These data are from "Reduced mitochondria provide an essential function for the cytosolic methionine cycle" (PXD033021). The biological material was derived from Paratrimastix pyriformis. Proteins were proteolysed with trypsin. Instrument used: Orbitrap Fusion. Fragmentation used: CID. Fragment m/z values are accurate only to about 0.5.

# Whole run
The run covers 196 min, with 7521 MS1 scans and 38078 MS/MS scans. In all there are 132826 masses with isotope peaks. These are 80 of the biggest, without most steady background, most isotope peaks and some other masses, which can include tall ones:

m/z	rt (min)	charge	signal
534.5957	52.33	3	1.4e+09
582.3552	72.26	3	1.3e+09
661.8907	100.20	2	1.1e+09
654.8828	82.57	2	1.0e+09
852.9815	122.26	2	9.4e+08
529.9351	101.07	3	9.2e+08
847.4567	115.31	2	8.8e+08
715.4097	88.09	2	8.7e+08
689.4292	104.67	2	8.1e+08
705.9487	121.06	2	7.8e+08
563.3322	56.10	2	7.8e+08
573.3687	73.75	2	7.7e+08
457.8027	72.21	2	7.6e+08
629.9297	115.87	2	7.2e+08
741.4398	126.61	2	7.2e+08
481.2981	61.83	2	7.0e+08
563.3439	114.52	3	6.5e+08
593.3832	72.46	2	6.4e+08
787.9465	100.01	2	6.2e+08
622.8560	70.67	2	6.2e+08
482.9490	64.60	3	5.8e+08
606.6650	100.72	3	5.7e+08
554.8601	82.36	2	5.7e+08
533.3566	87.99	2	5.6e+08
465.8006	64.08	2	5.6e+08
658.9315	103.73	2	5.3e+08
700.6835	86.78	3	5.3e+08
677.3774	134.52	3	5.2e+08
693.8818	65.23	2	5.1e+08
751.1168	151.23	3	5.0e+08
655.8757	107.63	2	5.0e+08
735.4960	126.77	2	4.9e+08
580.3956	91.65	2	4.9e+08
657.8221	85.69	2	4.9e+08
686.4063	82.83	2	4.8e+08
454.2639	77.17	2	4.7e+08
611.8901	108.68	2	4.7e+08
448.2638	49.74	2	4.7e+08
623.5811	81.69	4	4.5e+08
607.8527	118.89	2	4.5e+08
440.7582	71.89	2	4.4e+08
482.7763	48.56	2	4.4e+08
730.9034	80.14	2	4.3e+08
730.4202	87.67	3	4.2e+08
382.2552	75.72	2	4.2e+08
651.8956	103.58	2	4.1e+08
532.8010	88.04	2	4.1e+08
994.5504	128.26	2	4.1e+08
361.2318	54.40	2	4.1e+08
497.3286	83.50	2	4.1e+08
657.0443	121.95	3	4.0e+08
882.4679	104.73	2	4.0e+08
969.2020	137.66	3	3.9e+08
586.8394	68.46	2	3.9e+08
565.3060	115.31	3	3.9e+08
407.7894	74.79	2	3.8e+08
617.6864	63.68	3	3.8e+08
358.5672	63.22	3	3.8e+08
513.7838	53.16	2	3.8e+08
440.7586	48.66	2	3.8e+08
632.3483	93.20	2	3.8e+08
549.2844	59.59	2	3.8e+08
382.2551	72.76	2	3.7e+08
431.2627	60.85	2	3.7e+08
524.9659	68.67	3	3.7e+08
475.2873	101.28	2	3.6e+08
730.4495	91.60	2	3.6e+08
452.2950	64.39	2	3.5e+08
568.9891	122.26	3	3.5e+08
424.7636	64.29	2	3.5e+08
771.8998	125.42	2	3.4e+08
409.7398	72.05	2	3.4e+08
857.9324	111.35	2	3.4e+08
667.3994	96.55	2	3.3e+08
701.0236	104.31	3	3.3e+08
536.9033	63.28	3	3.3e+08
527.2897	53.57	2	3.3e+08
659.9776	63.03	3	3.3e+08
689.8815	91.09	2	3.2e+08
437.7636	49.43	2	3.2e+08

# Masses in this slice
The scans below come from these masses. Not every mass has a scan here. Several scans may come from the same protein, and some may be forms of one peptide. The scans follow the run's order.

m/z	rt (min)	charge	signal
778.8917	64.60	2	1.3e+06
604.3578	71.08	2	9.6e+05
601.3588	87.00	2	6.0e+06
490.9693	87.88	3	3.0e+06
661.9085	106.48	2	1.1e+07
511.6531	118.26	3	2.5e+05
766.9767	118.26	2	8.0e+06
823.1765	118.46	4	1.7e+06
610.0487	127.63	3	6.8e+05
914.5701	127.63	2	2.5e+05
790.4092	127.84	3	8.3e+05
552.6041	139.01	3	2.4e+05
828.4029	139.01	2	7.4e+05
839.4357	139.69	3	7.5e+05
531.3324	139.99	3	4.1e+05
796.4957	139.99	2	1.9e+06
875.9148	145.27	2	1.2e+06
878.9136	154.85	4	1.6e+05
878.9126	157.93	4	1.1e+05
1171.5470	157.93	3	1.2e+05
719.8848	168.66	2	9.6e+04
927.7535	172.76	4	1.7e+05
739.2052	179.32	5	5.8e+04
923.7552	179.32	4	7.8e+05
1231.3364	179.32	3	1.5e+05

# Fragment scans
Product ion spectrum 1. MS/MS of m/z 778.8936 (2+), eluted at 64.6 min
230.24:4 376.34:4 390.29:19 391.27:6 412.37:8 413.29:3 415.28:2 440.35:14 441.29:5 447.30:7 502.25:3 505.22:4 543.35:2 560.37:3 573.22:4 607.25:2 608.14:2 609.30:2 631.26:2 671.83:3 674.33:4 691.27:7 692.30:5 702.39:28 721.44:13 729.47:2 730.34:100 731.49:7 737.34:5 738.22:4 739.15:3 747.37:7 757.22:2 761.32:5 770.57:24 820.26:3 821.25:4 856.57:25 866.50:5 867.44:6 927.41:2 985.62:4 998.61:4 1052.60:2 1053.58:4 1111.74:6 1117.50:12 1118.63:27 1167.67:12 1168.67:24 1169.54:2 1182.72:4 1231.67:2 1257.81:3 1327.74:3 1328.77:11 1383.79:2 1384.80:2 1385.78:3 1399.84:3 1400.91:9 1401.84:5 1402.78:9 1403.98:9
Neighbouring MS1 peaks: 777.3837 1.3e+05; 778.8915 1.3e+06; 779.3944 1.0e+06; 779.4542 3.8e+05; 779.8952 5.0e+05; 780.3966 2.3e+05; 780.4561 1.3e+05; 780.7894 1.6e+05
Assignments:
y4+ 390.29
y4+ M+1 391.27
a2+ 412.37
b2+ 440.35
b2+ M+1 441.29
y5+ 505.22
y7-NH3+ 674.33
y7+ 691.27
b5+ 737.34
b6+ 866.50
b8+ 1052.60
y11+ 1117.50
b9+ 1167.67
ID: (tmt)-PLPAEEGEDGTGR - confident
Protein: U3 small nucleolar RNA-associated protein 15 (PAPYR_1865, A0ABQ8UVH2)

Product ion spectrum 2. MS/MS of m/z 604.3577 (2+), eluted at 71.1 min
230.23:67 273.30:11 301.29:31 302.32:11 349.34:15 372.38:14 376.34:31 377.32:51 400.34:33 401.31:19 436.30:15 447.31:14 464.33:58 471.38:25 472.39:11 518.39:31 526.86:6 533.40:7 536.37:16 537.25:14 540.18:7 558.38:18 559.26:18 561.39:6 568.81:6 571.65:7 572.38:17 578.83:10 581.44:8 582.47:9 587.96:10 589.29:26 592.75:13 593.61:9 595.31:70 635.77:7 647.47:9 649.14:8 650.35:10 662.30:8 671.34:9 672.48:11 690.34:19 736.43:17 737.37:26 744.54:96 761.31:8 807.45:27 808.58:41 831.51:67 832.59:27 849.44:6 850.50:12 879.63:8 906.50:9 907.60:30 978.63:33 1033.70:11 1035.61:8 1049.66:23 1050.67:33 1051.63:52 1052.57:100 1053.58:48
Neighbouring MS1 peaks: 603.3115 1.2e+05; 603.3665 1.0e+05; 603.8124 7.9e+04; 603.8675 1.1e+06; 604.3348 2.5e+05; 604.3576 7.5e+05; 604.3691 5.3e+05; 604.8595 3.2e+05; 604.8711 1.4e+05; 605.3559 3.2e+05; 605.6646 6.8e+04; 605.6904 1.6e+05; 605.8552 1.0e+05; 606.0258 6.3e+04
Assignments:
a1+ 349.34
y1+ 376.34
b1+ 377.32
a2+ 436.30
y2+ 447.31
b2+ 464.33
y3+ 518.39
a3+ 533.40
b3+ 561.39
precursor-H2O++ 595.31
y4+ 647.47
b4-H2O+ 672.48
b4+ 690.34
y5+ 744.54
b5+ 761.31
y6+ 831.51
ID: (tmt)-FSPEAAK(tmt) - fairly confident
Protein: RNA polymerase II subunit A C-terminal domain phosphatase (PAPYR_11774, A0ABQ8U335)

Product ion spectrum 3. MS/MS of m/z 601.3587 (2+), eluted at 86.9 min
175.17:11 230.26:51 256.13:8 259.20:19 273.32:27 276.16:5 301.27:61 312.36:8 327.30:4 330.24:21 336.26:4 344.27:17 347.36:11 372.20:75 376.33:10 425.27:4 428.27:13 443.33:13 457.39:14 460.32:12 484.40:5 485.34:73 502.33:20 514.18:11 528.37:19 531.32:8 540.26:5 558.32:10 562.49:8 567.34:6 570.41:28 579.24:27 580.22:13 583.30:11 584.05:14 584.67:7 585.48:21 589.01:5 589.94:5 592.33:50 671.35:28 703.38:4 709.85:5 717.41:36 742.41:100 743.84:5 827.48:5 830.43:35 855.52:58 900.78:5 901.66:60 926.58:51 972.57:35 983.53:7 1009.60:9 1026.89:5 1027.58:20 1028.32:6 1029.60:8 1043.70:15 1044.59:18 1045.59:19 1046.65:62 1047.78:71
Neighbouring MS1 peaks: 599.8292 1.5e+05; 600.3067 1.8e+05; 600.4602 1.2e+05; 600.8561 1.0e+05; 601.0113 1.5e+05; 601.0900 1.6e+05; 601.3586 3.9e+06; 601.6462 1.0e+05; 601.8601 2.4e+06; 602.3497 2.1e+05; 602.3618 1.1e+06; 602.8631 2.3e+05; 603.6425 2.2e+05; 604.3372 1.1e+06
Assignments:
y1+ 175.17
y2-NH3+ 259.20
a1+ 273.32
y2+ 276.16
b1+ 301.27
y3-NH3+ 330.24
a2+ 344.27
b2+ 372.20
y4-NH3+ 443.33
a3+ 457.39
y4+ 460.32
b3+ 485.34
y5+ 531.32
b4-NH3+ 583.30
precursor-H2O++ 592.33
b5+ 671.35
y7+ 717.41
b6+ 742.41
a7+ 827.48
y8+ 830.43
b7+ 855.52
y9+ 901.66
b8+ 926.58
b9-H2O+ 1009.60
b9+ 1027.58
ID: (tmt)-AALDAALATR - confident
Protein: U3 small nucleolar RNA-associated protein 15 (PAPYR_1865, A0ABQ8UVH2)

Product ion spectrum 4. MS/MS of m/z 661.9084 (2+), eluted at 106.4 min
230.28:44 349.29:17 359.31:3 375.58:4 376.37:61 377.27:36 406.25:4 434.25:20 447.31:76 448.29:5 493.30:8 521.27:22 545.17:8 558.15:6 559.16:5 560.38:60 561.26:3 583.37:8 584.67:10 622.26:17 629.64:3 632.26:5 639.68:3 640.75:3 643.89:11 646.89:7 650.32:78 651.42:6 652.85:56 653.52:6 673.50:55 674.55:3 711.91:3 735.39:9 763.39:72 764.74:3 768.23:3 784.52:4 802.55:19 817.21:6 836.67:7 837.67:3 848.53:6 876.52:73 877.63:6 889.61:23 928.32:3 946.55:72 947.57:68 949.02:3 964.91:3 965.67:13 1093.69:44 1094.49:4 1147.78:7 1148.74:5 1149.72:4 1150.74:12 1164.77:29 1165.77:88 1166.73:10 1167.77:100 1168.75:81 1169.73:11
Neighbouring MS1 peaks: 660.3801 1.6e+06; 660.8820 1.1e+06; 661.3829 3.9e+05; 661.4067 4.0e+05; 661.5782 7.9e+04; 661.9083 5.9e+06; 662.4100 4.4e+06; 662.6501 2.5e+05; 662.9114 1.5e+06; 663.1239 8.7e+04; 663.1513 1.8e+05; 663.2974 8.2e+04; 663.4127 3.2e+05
Assignments:
y1-NH3+ 359.31
y1+ 376.37
y2+ 447.31
y2+ M+1 448.29
a2+ 493.30
b2+ 521.27
y3+ 560.38
y3+ M+1 561.26
a3+ 622.26
b3-H2O+ 632.26
b3+ 650.32
b3+ M+1 651.42
precursor-H2O++ 652.85
y4+ 673.50
y4+ M+1 674.55
a4+ 735.39
b4+ 763.39
y5-H2O+ 784.52
y5+ 802.55
a5+ 848.53
b5+ 876.52
b5+ M+1 877.63
ID: (tmt)-YQELLAK(tmt) - leaning
Protein: Uncharacterized protein (PAPYR_6807, A0ABQ8UIX9), if the peptide is right

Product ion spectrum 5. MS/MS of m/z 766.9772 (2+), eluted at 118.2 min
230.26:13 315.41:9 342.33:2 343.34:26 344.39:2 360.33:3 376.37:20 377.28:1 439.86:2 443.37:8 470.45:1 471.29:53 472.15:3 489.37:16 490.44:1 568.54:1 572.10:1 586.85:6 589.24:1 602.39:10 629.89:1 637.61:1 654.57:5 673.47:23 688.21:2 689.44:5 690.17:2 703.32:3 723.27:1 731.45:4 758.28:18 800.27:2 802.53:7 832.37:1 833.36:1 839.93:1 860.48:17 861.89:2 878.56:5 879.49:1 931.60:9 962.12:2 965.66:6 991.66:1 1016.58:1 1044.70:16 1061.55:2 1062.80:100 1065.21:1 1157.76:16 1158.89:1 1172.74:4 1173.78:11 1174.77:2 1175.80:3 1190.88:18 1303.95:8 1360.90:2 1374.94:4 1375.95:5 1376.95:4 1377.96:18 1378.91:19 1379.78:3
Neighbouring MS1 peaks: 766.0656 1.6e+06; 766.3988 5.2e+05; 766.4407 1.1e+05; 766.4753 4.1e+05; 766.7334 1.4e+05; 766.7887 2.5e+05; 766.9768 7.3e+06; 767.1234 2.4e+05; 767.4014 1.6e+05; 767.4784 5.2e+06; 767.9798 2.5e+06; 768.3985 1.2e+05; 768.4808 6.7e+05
Assignments:
a1+ 315.41
b1+ 343.34
y1+ 376.37
y1+ M+1 377.28
a2+ 443.37
b2+ 471.29
b2+ M+1 472.15
y2+ 489.37
y2+ M+1 490.44
y3+ 602.39
y4+ 673.47
b4+ 731.45
precursor-H2O++ 758.28
y5+ 802.53
b5+ 860.48
b6+ 931.60
y6+ 965.66
b7+ 1044.70
y7+ 1062.80
b8+ 1157.76
b8+ M+1 1158.89
y8-H2O+ 1172.74
y8-NH3+ 1173.78
y8-NH3+ M+1 1174.77
y8+ 1190.88
ID: (tmt)-LQPYEALLK(tmt) - confident
Protein: U3 small nucleolar RNA-associated protein 15 (PAPYR_1865, A0ABQ8UVH2)

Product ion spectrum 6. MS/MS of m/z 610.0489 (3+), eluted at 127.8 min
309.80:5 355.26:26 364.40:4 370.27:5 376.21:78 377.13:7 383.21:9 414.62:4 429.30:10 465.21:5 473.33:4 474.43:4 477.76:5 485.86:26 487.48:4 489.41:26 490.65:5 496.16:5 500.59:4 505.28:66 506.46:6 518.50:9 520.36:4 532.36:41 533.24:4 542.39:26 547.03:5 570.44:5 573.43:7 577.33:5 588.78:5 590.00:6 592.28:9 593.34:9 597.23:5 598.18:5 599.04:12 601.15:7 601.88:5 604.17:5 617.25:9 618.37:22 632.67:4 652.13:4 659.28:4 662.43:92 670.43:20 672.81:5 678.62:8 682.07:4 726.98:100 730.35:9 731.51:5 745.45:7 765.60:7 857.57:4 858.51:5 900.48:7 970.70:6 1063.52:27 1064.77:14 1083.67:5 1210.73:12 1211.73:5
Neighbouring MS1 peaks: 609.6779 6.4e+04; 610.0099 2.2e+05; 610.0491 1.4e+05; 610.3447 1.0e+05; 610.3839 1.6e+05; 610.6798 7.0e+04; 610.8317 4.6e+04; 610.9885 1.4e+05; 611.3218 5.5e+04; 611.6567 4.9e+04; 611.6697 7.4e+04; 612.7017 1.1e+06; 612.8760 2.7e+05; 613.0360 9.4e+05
Assignments:
y1+ 376.21
y1+ M+1 377.13
b7++ 429.30
b8++ 485.86
y2+ 489.41
b4+ or b9++ 542.39
y3+ 617.25
b11++ or y10-H2O++ 670.43
b12++ 726.98
y4+ 745.45
b7+ 857.57
y5+ 858.51
b8+ 970.70
b9+ 1083.67
ID: (tmt)-AVAATDVLLQQIK(tmt) - confident
Protein: RNA polymerase II subunit A C-terminal domain phosphatase (PAPYR_11774, A0ABQ8U335)

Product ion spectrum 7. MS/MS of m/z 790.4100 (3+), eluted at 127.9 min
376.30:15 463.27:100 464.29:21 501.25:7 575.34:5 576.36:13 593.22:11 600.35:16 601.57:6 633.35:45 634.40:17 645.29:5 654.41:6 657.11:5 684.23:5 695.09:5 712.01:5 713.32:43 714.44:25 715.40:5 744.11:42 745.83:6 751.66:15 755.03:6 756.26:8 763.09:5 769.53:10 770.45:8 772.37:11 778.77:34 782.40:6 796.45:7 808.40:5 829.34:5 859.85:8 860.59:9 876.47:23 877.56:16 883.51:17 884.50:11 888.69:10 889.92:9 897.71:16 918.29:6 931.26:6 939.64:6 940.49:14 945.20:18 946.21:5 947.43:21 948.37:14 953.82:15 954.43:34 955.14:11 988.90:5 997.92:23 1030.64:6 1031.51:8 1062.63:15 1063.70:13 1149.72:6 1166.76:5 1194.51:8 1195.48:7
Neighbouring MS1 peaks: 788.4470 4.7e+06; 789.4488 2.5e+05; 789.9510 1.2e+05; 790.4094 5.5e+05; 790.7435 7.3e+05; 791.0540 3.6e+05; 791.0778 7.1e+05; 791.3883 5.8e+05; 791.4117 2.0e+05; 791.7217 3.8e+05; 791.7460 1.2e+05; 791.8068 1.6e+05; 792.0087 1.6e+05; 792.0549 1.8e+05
Assignments:
y1+ 376.30
y2+ 463.27
y2+ M+1 464.29
b3+ 501.25
b9++ 575.34
y3+ 576.36
b4+ 600.35
y4+ 633.35
y4+ M+1 634.40
y9-H2O++ 645.29
y9++ 654.41
y10++ 712.01
b5+ 713.32
b5+ M+1 714.44
b11++ 744.11
y5+ 796.45
b13-H2O++ 859.85
b6+ 876.47
b6+ M+1 877.56
y6+ 883.51
y6+ M+1 884.50
b14++ 897.71
b7+ 947.43
b7+ M+1 948.37
b15++ 954.43
b16++ 997.92
y7+ 1030.64
b8+ 1062.63
b8+ M+1 1063.70
ID: (tmt)-GVDVIYADSW(kyn)M(ox)SYGISK(tmt) - fairly confident
Protein: ornithine carbamoyltransferase (PAPYR_1385, A0ABQ8UXT3)

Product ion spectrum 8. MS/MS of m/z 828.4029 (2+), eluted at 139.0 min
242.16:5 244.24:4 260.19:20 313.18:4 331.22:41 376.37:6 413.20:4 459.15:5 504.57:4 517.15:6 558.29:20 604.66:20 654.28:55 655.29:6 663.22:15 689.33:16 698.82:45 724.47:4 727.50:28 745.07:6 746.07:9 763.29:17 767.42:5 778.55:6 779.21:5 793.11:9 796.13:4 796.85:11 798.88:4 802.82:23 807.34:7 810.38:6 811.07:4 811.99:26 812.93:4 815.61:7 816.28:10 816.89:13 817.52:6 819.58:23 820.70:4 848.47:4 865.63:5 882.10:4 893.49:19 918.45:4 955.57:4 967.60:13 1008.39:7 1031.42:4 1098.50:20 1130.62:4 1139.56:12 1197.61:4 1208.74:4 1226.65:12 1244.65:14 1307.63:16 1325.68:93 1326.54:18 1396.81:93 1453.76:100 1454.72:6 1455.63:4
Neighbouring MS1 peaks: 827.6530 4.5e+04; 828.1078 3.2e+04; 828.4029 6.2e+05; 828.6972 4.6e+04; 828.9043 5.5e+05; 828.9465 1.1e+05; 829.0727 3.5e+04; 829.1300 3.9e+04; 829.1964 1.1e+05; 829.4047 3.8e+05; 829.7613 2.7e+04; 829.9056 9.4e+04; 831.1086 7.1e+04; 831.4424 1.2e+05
Assignments:
y3-H2O+ 242.16
y3+ 260.19
y4-H2O+ 313.18
y4+ 331.22
y5-NH3+ 413.20
y6+ 517.15
b4+ 558.29
b5+ 689.33
y8+ 763.29
precursor-H2O++ 819.58
b7+ 893.49
y10+ 967.60
y11+ 1098.50
b9+ 1139.56
y12+ 1197.61
b10-H2O+ 1208.74
b10+ 1226.65
b11-H2O+ 1307.63
b11+ 1325.68
b11+ M+1 1326.54
b12+ 1396.81
b13+ 1453.76
b13+ M+1 1454.72
ID: (tmt)-SAAVMGFDMSVAGPS - confident
Protein: ornithine carbamoyltransferase (PAPYR_1385, A0ABQ8UXT3)

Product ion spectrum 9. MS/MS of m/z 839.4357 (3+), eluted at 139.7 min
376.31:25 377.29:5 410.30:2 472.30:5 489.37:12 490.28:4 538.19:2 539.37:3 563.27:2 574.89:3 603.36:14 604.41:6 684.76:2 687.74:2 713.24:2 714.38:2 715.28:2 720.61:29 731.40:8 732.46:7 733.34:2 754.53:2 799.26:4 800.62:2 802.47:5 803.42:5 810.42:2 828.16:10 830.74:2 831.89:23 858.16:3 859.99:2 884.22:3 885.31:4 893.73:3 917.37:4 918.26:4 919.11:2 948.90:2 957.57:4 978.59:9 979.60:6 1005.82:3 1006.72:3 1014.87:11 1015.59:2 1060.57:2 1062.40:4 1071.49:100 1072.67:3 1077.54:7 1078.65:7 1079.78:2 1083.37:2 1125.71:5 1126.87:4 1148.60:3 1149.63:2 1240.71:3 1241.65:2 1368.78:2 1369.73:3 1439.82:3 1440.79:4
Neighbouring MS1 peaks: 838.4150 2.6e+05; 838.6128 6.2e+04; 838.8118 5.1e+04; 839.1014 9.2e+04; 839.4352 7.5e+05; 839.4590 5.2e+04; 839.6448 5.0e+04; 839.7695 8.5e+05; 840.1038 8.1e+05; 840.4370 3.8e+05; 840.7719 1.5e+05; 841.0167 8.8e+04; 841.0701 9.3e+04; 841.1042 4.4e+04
Assignments:
y1+ 376.31
y1+ M+1 377.29
y2+ 489.37
y2+ M+1 490.28
y7++ 539.37
y8++ 574.89
y3+ 603.36
y3+ M+1 604.41
b10++ 720.61
y4+ 731.40
y5+ 802.47
b14++ 957.57
b6+ 978.59
b6+ M+1 979.60
b15++ 1014.87
y7-NH3+ 1060.57
b16++ 1071.49
y7+ 1077.54
b7+ 1125.71
b7+ M+1 1126.87
y8+ 1148.60
y8+ M+1 1149.63
b8+ 1240.71
b8+ M+1 1241.65
b9+ 1368.78
b10+ 1439.82
ID: (tmt)-IEPYVFFDQAC(cam)DAQNIK(tmt) - confident
Protein: RNA polymerase II subunit A C-terminal domain phosphatase (PAPYR_11774, A0ABQ8U335)

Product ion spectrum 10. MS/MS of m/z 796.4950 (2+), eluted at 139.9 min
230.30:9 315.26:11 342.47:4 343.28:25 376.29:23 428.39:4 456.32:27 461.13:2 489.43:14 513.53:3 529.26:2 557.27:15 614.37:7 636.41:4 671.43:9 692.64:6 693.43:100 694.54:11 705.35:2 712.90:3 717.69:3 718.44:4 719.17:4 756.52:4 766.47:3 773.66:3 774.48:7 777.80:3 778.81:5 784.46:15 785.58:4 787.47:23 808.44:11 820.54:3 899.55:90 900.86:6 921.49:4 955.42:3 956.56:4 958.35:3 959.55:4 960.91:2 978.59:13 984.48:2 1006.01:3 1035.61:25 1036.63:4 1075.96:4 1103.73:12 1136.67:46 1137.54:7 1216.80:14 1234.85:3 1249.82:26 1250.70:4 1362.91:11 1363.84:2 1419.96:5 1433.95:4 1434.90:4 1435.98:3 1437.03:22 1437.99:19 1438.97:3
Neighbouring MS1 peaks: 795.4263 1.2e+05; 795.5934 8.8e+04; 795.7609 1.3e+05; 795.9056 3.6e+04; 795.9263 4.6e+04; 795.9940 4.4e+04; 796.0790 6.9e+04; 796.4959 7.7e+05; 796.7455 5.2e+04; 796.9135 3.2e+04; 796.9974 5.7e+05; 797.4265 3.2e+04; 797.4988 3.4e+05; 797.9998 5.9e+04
Assignments:
a1+ 315.26
b1+ 343.28
y1+ 376.29
a2+ 428.39
b2+ 456.32
y2+ 489.43
b3+ 557.27
b4+ 614.37
y3+ 636.41
b5+ 671.43
y4+ 693.43
y4+ M+1 694.54
a6+ 756.52
b6-H2O+ 766.47
b6+ 784.46
b6+ M+1 785.58
precursor-H2O++ 787.47
y5+ 808.44
b7+ 899.55
y6+ 921.49
b8+ 956.56
y7+ 978.59
y8+ 1035.61
y8+ M+1 1036.63
b9+ 1103.73
y9+ 1136.67
y9+ M+1 1137.54
b10+ 1216.80
y10+ 1249.82
y10+ M+1 1250.70
ID: (tmt)-LITGGLDGFLK(tmt) - confident
Protein: U3 small nucleolar RNA-associated protein 15 (PAPYR_1865, A0ABQ8UVH2)

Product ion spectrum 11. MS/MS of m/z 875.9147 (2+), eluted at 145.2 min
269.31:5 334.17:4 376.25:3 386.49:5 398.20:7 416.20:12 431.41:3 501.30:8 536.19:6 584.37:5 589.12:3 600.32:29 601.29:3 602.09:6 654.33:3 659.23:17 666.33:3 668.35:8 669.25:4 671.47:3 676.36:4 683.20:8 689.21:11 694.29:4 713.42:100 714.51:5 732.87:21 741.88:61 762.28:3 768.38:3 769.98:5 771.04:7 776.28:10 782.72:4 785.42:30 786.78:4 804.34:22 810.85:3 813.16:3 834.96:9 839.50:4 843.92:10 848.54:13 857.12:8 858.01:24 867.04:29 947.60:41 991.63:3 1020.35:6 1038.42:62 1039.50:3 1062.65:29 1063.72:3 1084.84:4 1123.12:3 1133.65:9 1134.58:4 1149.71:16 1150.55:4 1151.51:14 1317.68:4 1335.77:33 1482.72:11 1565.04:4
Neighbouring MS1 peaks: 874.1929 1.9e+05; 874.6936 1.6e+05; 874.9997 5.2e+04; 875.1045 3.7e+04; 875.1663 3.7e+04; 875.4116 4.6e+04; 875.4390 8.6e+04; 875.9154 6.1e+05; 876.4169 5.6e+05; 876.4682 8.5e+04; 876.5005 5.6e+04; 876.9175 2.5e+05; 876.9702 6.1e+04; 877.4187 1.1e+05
Relative to scan 7, the neutral mass is about 618.39 Da lighter. Recurring here: scan 7's b3+, b4+, b5+, b7+ and b8+.
Assignments:
y2+ 269.31
y3-H2O+ 398.20
y3+ 416.20
b3+ 501.30
y4-H2O+ 584.37
b4+ 600.32
b4+ M+1 601.29
y5+ 689.21
b5+ 713.42
b5+ M+1 714.51
y6+ 804.34
a6+ 848.54
precursor-H2O++ 867.04
b7+ 947.60
y8-H2O+ 1020.35
y8+ 1038.42
y8+ M+1 1039.50
b8+ 1062.65
b8+ M+1 1063.72
b9+ 1149.71
b9+ M+1 1150.55
y9+ 1151.51
b10-H2O+ 1317.68
b10+ 1335.77
b11+ 1482.72
ID: (tmt)-GVDVIYADSWM(ox)SY - confident
Protein: ornithine carbamoyltransferase (PAPYR_1385, A0ABQ8UXT3)

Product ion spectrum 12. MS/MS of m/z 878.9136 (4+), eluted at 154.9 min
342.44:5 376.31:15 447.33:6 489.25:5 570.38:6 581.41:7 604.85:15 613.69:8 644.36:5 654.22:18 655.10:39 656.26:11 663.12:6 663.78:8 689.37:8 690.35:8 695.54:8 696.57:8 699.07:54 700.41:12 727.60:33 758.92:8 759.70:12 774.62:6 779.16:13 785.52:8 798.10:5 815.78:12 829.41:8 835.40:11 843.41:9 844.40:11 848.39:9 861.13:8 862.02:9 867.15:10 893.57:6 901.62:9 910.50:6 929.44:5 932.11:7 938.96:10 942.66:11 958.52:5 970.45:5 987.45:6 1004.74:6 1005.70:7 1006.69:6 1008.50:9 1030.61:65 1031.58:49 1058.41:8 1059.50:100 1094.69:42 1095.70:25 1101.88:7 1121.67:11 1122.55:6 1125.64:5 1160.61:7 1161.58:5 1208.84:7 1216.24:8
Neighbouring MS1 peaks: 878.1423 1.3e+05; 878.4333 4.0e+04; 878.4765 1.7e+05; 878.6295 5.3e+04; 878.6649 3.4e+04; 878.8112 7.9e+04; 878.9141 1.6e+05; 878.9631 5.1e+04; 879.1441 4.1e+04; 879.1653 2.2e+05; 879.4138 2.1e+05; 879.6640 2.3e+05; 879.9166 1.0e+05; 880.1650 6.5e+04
Assignments:
b5+ 689.37
b12++ 699.07
b13++ 727.60
y6+ 835.40
b16++ 848.39
b7+ 893.57
b8+ 1008.50
y18++ 1030.61
y20++ 1094.69
b9-H2O+ 1121.67
b9-H2O+ M+1 1122.55
y9+ 1160.61
y9+ M+1 1161.58
ID: (tmt)-SAAVMGFDMSVAGPSGPGFEVEPEVLEEC(cam)Q(deam)R - tentative
Protein: ornithine carbamoyltransferase (PAPYR_1385, A0ABQ8UXT3), if the peptide is right

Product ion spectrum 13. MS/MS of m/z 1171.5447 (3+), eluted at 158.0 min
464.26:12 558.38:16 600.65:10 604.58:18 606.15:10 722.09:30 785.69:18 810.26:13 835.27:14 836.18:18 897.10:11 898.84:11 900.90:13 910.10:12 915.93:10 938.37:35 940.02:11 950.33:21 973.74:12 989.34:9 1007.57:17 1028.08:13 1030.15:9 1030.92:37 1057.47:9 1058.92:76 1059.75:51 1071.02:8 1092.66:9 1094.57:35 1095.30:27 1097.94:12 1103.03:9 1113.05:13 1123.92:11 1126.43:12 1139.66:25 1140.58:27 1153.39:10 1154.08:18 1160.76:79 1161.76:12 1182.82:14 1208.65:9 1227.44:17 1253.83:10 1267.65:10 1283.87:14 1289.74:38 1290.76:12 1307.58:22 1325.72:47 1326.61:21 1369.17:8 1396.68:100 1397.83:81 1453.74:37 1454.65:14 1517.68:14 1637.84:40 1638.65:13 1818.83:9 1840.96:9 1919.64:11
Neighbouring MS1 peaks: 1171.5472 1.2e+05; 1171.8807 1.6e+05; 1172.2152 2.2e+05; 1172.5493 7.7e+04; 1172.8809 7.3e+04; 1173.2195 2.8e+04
Relative to scan 8, this peptide measures about 1856.82 Da heavier. Recurring here: that scan's b4+, b9+, b11+ and b13+.
Assignments:
y3+ 464.26
b4+ 558.38
y5+ 722.09
y6+ 835.27
y15++ 910.10
y16++ 938.37
y18++ 1030.92
y19++ 1058.92
y20++ 1094.57
b9+ 1139.66
y9+ 1160.76
y9+ M+1 1161.76
b10-H2O+ 1208.65
y10+ 1289.74
y10+ M+1 1290.76
b11-H2O+ 1307.58
b11+ 1325.72
b11+ M+1 1326.61
b13+ 1453.74
b13+ M+1 1454.65
y12+ 1517.68
b15+ 1637.84
b15+ M+1 1638.65
y15+ 1818.83
ID: (tmt)-SAAVMGFDMSVAGPSGPGFEVEPEVLEEC(cam)Q(deam)R - fairly confident
Protein: ornithine carbamoyltransferase (PAPYR_1385, A0ABQ8UXT3)

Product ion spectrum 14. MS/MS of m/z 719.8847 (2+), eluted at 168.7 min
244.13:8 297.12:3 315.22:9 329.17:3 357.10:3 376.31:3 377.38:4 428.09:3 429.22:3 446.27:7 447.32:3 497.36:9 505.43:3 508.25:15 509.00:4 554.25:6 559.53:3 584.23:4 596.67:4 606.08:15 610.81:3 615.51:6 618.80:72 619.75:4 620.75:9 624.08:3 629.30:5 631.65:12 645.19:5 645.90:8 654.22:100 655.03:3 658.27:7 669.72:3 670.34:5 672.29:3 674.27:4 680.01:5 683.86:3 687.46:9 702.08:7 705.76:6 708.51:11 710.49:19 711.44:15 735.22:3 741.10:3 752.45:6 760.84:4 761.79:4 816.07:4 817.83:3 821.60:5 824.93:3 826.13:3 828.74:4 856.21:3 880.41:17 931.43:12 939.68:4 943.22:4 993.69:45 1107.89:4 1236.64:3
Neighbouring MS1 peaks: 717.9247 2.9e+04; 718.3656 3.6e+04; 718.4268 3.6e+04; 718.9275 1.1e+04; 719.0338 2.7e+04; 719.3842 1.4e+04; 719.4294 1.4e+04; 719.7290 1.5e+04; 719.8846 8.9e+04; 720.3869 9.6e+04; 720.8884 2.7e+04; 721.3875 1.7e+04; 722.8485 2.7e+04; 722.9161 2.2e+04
Assignments:
y3-NH3+ 315.22
b1+ 377.38
y4-NH3+ 429.22
y4+ 446.27
y4+ M+1 447.32
b2+ 508.25
y6-NH3+ 670.34
y6+ 687.46
b4+ 752.45
b5+ 880.41
y8+ 931.43
b6+ 993.69
b8+ 1236.64
ID: (tmt)-FMPFQINEAL - confident
Protein: ornithine carbamoyltransferase (PAPYR_1385, A0ABQ8UXT3)

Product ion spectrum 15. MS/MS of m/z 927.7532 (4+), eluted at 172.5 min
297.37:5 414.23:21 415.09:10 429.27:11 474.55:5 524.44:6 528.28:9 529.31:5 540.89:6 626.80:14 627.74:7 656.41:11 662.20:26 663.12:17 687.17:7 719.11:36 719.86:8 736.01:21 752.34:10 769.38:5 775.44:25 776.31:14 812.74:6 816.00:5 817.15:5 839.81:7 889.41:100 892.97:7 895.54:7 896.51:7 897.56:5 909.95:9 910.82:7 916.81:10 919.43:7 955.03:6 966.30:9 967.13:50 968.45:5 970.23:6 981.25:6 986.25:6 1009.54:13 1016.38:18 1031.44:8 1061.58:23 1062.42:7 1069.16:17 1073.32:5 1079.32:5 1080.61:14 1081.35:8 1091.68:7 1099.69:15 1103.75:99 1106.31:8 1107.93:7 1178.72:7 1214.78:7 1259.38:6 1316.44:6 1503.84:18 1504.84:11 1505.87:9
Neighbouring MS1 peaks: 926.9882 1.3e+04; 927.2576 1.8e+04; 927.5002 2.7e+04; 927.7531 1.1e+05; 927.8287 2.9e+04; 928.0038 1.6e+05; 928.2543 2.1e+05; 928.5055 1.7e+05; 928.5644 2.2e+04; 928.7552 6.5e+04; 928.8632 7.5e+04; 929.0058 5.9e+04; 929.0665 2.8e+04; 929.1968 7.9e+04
Assignments:
y4+ 414.23
b2+ 524.44
b8++ 626.80
y6+ 687.17
b10++ 719.11
y13++ or y18-H2O+++ 752.34
b11++ 775.44
b13++ 889.41
b5+ 896.51
y15++ 966.30
b6+ 1009.54
y16++ 1016.38
y9-H2O+ 1061.58
y9-H2O+ M+1 1062.42
y9+ 1079.32
y13+ 1503.84
y13+ M+1 1504.84
ID: (tmt)-FM(ox)PFQINEALLQVAK(tmt)PDVIFMNC(cam)LPAAR - fairly confident
Protein: ornithine carbamoyltransferase (PAPYR_1385, A0ABQ8UXT3)

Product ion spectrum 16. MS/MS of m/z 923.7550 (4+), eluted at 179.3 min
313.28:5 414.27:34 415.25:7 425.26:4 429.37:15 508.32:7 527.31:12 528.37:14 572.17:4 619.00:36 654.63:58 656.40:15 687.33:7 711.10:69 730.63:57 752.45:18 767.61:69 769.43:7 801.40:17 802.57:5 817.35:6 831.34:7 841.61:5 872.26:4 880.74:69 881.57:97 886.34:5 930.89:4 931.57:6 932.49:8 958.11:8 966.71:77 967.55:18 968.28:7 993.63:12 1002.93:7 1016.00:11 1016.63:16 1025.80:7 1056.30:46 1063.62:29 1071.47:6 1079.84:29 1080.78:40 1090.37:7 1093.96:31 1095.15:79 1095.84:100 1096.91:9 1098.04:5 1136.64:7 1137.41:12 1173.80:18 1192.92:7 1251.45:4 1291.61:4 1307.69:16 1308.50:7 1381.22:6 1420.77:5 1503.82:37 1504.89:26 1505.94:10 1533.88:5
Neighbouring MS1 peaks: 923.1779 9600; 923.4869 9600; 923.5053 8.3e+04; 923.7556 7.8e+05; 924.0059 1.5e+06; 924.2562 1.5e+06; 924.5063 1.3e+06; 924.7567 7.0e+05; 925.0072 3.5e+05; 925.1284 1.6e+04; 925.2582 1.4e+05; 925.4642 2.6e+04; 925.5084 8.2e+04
Compared with scan 15, this peptide measures about 15.99 Da lighter. The peaks in common include scan 15's y4+, y6+, y13+, y15++ and y16++. Shifted by that mass, divided by the ion's charge: that scan's b2+ to 508.32, b6+ to 993.63, b8++ to 619.00, b10++ to 711.10, b11++ to 767.61.
Assignments:
y4+ 414.27
y4+ M+1 415.25
b2+ 508.32
y5+ 527.31
b8++ 619.00
b9++ 654.63
y6+ 687.33
b10++ 711.10
b4+ 752.45
b11++ 767.61
y7+ 801.40
y7+ M+1 802.57
y8+ 932.49
y15++ 966.71
b6+ 993.63
y16++ 1016.00
b15++ 1095.15
y18++ 1136.64
y11+ 1291.61
b9+ 1307.69
b9+ M+1 1308.50
b10+ 1420.77
y13+ 1503.82
y13+ M+1 1504.89
b11+ 1533.88
ID: (tmt)-FMPFQINEALLQVAK(tmt)PDVIFMNC(cam)LPAAR - confident
Protein: ornithine carbamoyltransferase (PAPYR_1385, A0ABQ8UXT3)

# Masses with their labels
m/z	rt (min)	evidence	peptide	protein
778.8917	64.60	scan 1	(tmt)-PLPAEEGEDGTGR	U3 small nucleolar RNA-associated protein 15 (A0ABQ8UVH2)
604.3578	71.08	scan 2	(tmt)-FSPEAAK(tmt)	RNA polymerase II subunit A C-terminal domain phosphatase (A0ABQ8U335)
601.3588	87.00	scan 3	(tmt)-AALDAALATR	U3 small nucleolar RNA-associated protein 15 (A0ABQ8UVH2)
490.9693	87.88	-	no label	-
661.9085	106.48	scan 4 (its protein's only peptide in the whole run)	(tmt)-YQELLAK(tmt) (uncertain)	Uncharacterized protein (A0ABQ8UIX9), if the peptide is right (rests on one peptide)
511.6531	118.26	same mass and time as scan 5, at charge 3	(tmt)-LQPYEALLK(tmt)	U3 small nucleolar RNA-associated protein 15 (A0ABQ8UVH2)
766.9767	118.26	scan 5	(tmt)-LQPYEALLK(tmt)	U3 small nucleolar RNA-associated protein 15 (A0ABQ8UVH2)
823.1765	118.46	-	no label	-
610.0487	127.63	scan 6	(tmt)-AVAATDVLLQQIK(tmt)	RNA polymerase II subunit A C-terminal domain phosphatase (A0ABQ8U335)
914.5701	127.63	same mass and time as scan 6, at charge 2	(tmt)-AVAATDVLLQQIK(tmt)	RNA polymerase II subunit A C-terminal domain phosphatase (A0ABQ8U335)
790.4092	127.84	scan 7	(tmt)-GVDVIYADSW(kyn)M(ox)SYGISK(tmt)	ornithine carbamoyltransferase (A0ABQ8UXT3)
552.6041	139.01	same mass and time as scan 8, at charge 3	(tmt)-SAAVMGFDMSVAGPS	ornithine carbamoyltransferase (A0ABQ8UXT3)
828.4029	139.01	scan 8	(tmt)-SAAVMGFDMSVAGPS	ornithine carbamoyltransferase (A0ABQ8UXT3)
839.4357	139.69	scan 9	(tmt)-IEPYVFFDQAC(cam)DAQNIK(tmt)	RNA polymerase II subunit A C-terminal domain phosphatase (A0ABQ8U335)
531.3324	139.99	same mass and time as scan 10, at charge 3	(tmt)-LITGGLDGFLK(tmt)	U3 small nucleolar RNA-associated protein 15 (A0ABQ8UVH2)
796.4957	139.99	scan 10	(tmt)-LITGGLDGFLK(tmt)	U3 small nucleolar RNA-associated protein 15 (A0ABQ8UVH2)
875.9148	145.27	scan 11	(tmt)-GVDVIYADSWM(ox)SY	ornithine carbamoyltransferase (A0ABQ8UXT3)
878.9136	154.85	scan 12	(tmt)-SAAVMGFDMSVAGPSGPGFEVEPEVLEEC(cam)Q(deam)R (only a guess)	ornithine carbamoyltransferase (A0ABQ8UXT3), if the peptide is right
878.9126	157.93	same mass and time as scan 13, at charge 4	(tmt)-SAAVMGFDMSVAGPSGPGFEVEPEVLEEC(cam)Q(deam)R	ornithine carbamoyltransferase (A0ABQ8UXT3)
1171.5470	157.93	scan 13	(tmt)-SAAVMGFDMSVAGPSGPGFEVEPEVLEEC(cam)Q(deam)R	ornithine carbamoyltransferase (A0ABQ8UXT3)
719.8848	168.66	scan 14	(tmt)-FMPFQINEAL	ornithine carbamoyltransferase (A0ABQ8UXT3)
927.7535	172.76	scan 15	(tmt)-FM(ox)PFQINEALLQVAK(tmt)PDVIFMNC(cam)LPAAR	ornithine carbamoyltransferase (A0ABQ8UXT3)
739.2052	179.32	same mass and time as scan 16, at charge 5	(tmt)-FMPFQINEALLQVAK(tmt)PDVIFMNC(cam)LPAAR	ornithine carbamoyltransferase (A0ABQ8UXT3)
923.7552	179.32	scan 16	(tmt)-FMPFQINEALLQVAK(tmt)PDVIFMNC(cam)LPAAR	ornithine carbamoyltransferase (A0ABQ8UXT3)
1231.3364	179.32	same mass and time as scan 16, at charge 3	(tmt)-FMPFQINEALLQVAK(tmt)PDVIFMNC(cam)LPAAR	ornithine carbamoyltransferase (A0ABQ8UXT3)

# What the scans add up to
- Scans 1, 3, 5 and 10: 4 peptides of U3 small nucleolar RNA-associated protein 15 (PAPYR_1865, A0ABQ8UVH2). These scans cover residues 311-321, 397-409, 434-442 and 448-457 of its 606 residues.
- Scans 2, 6 and 9: 3 peptides of RNA polymerase II subunit A C-terminal domain phosphatase (PAPYR_11774, A0ABQ8U335). These scans cover residues 42-48, 215-231 and 790-802 of its 991 residues.
- Scans 7, 8, 11, 13, 14, 15 and 16: 6 peptides of ornithine carbamoyltransferase (PAPYR_1385, A0ABQ8UXT3). These scans cover residues 168-198, 219-235 and 245-272 of its 313 residues. Scan 12 may belong here too.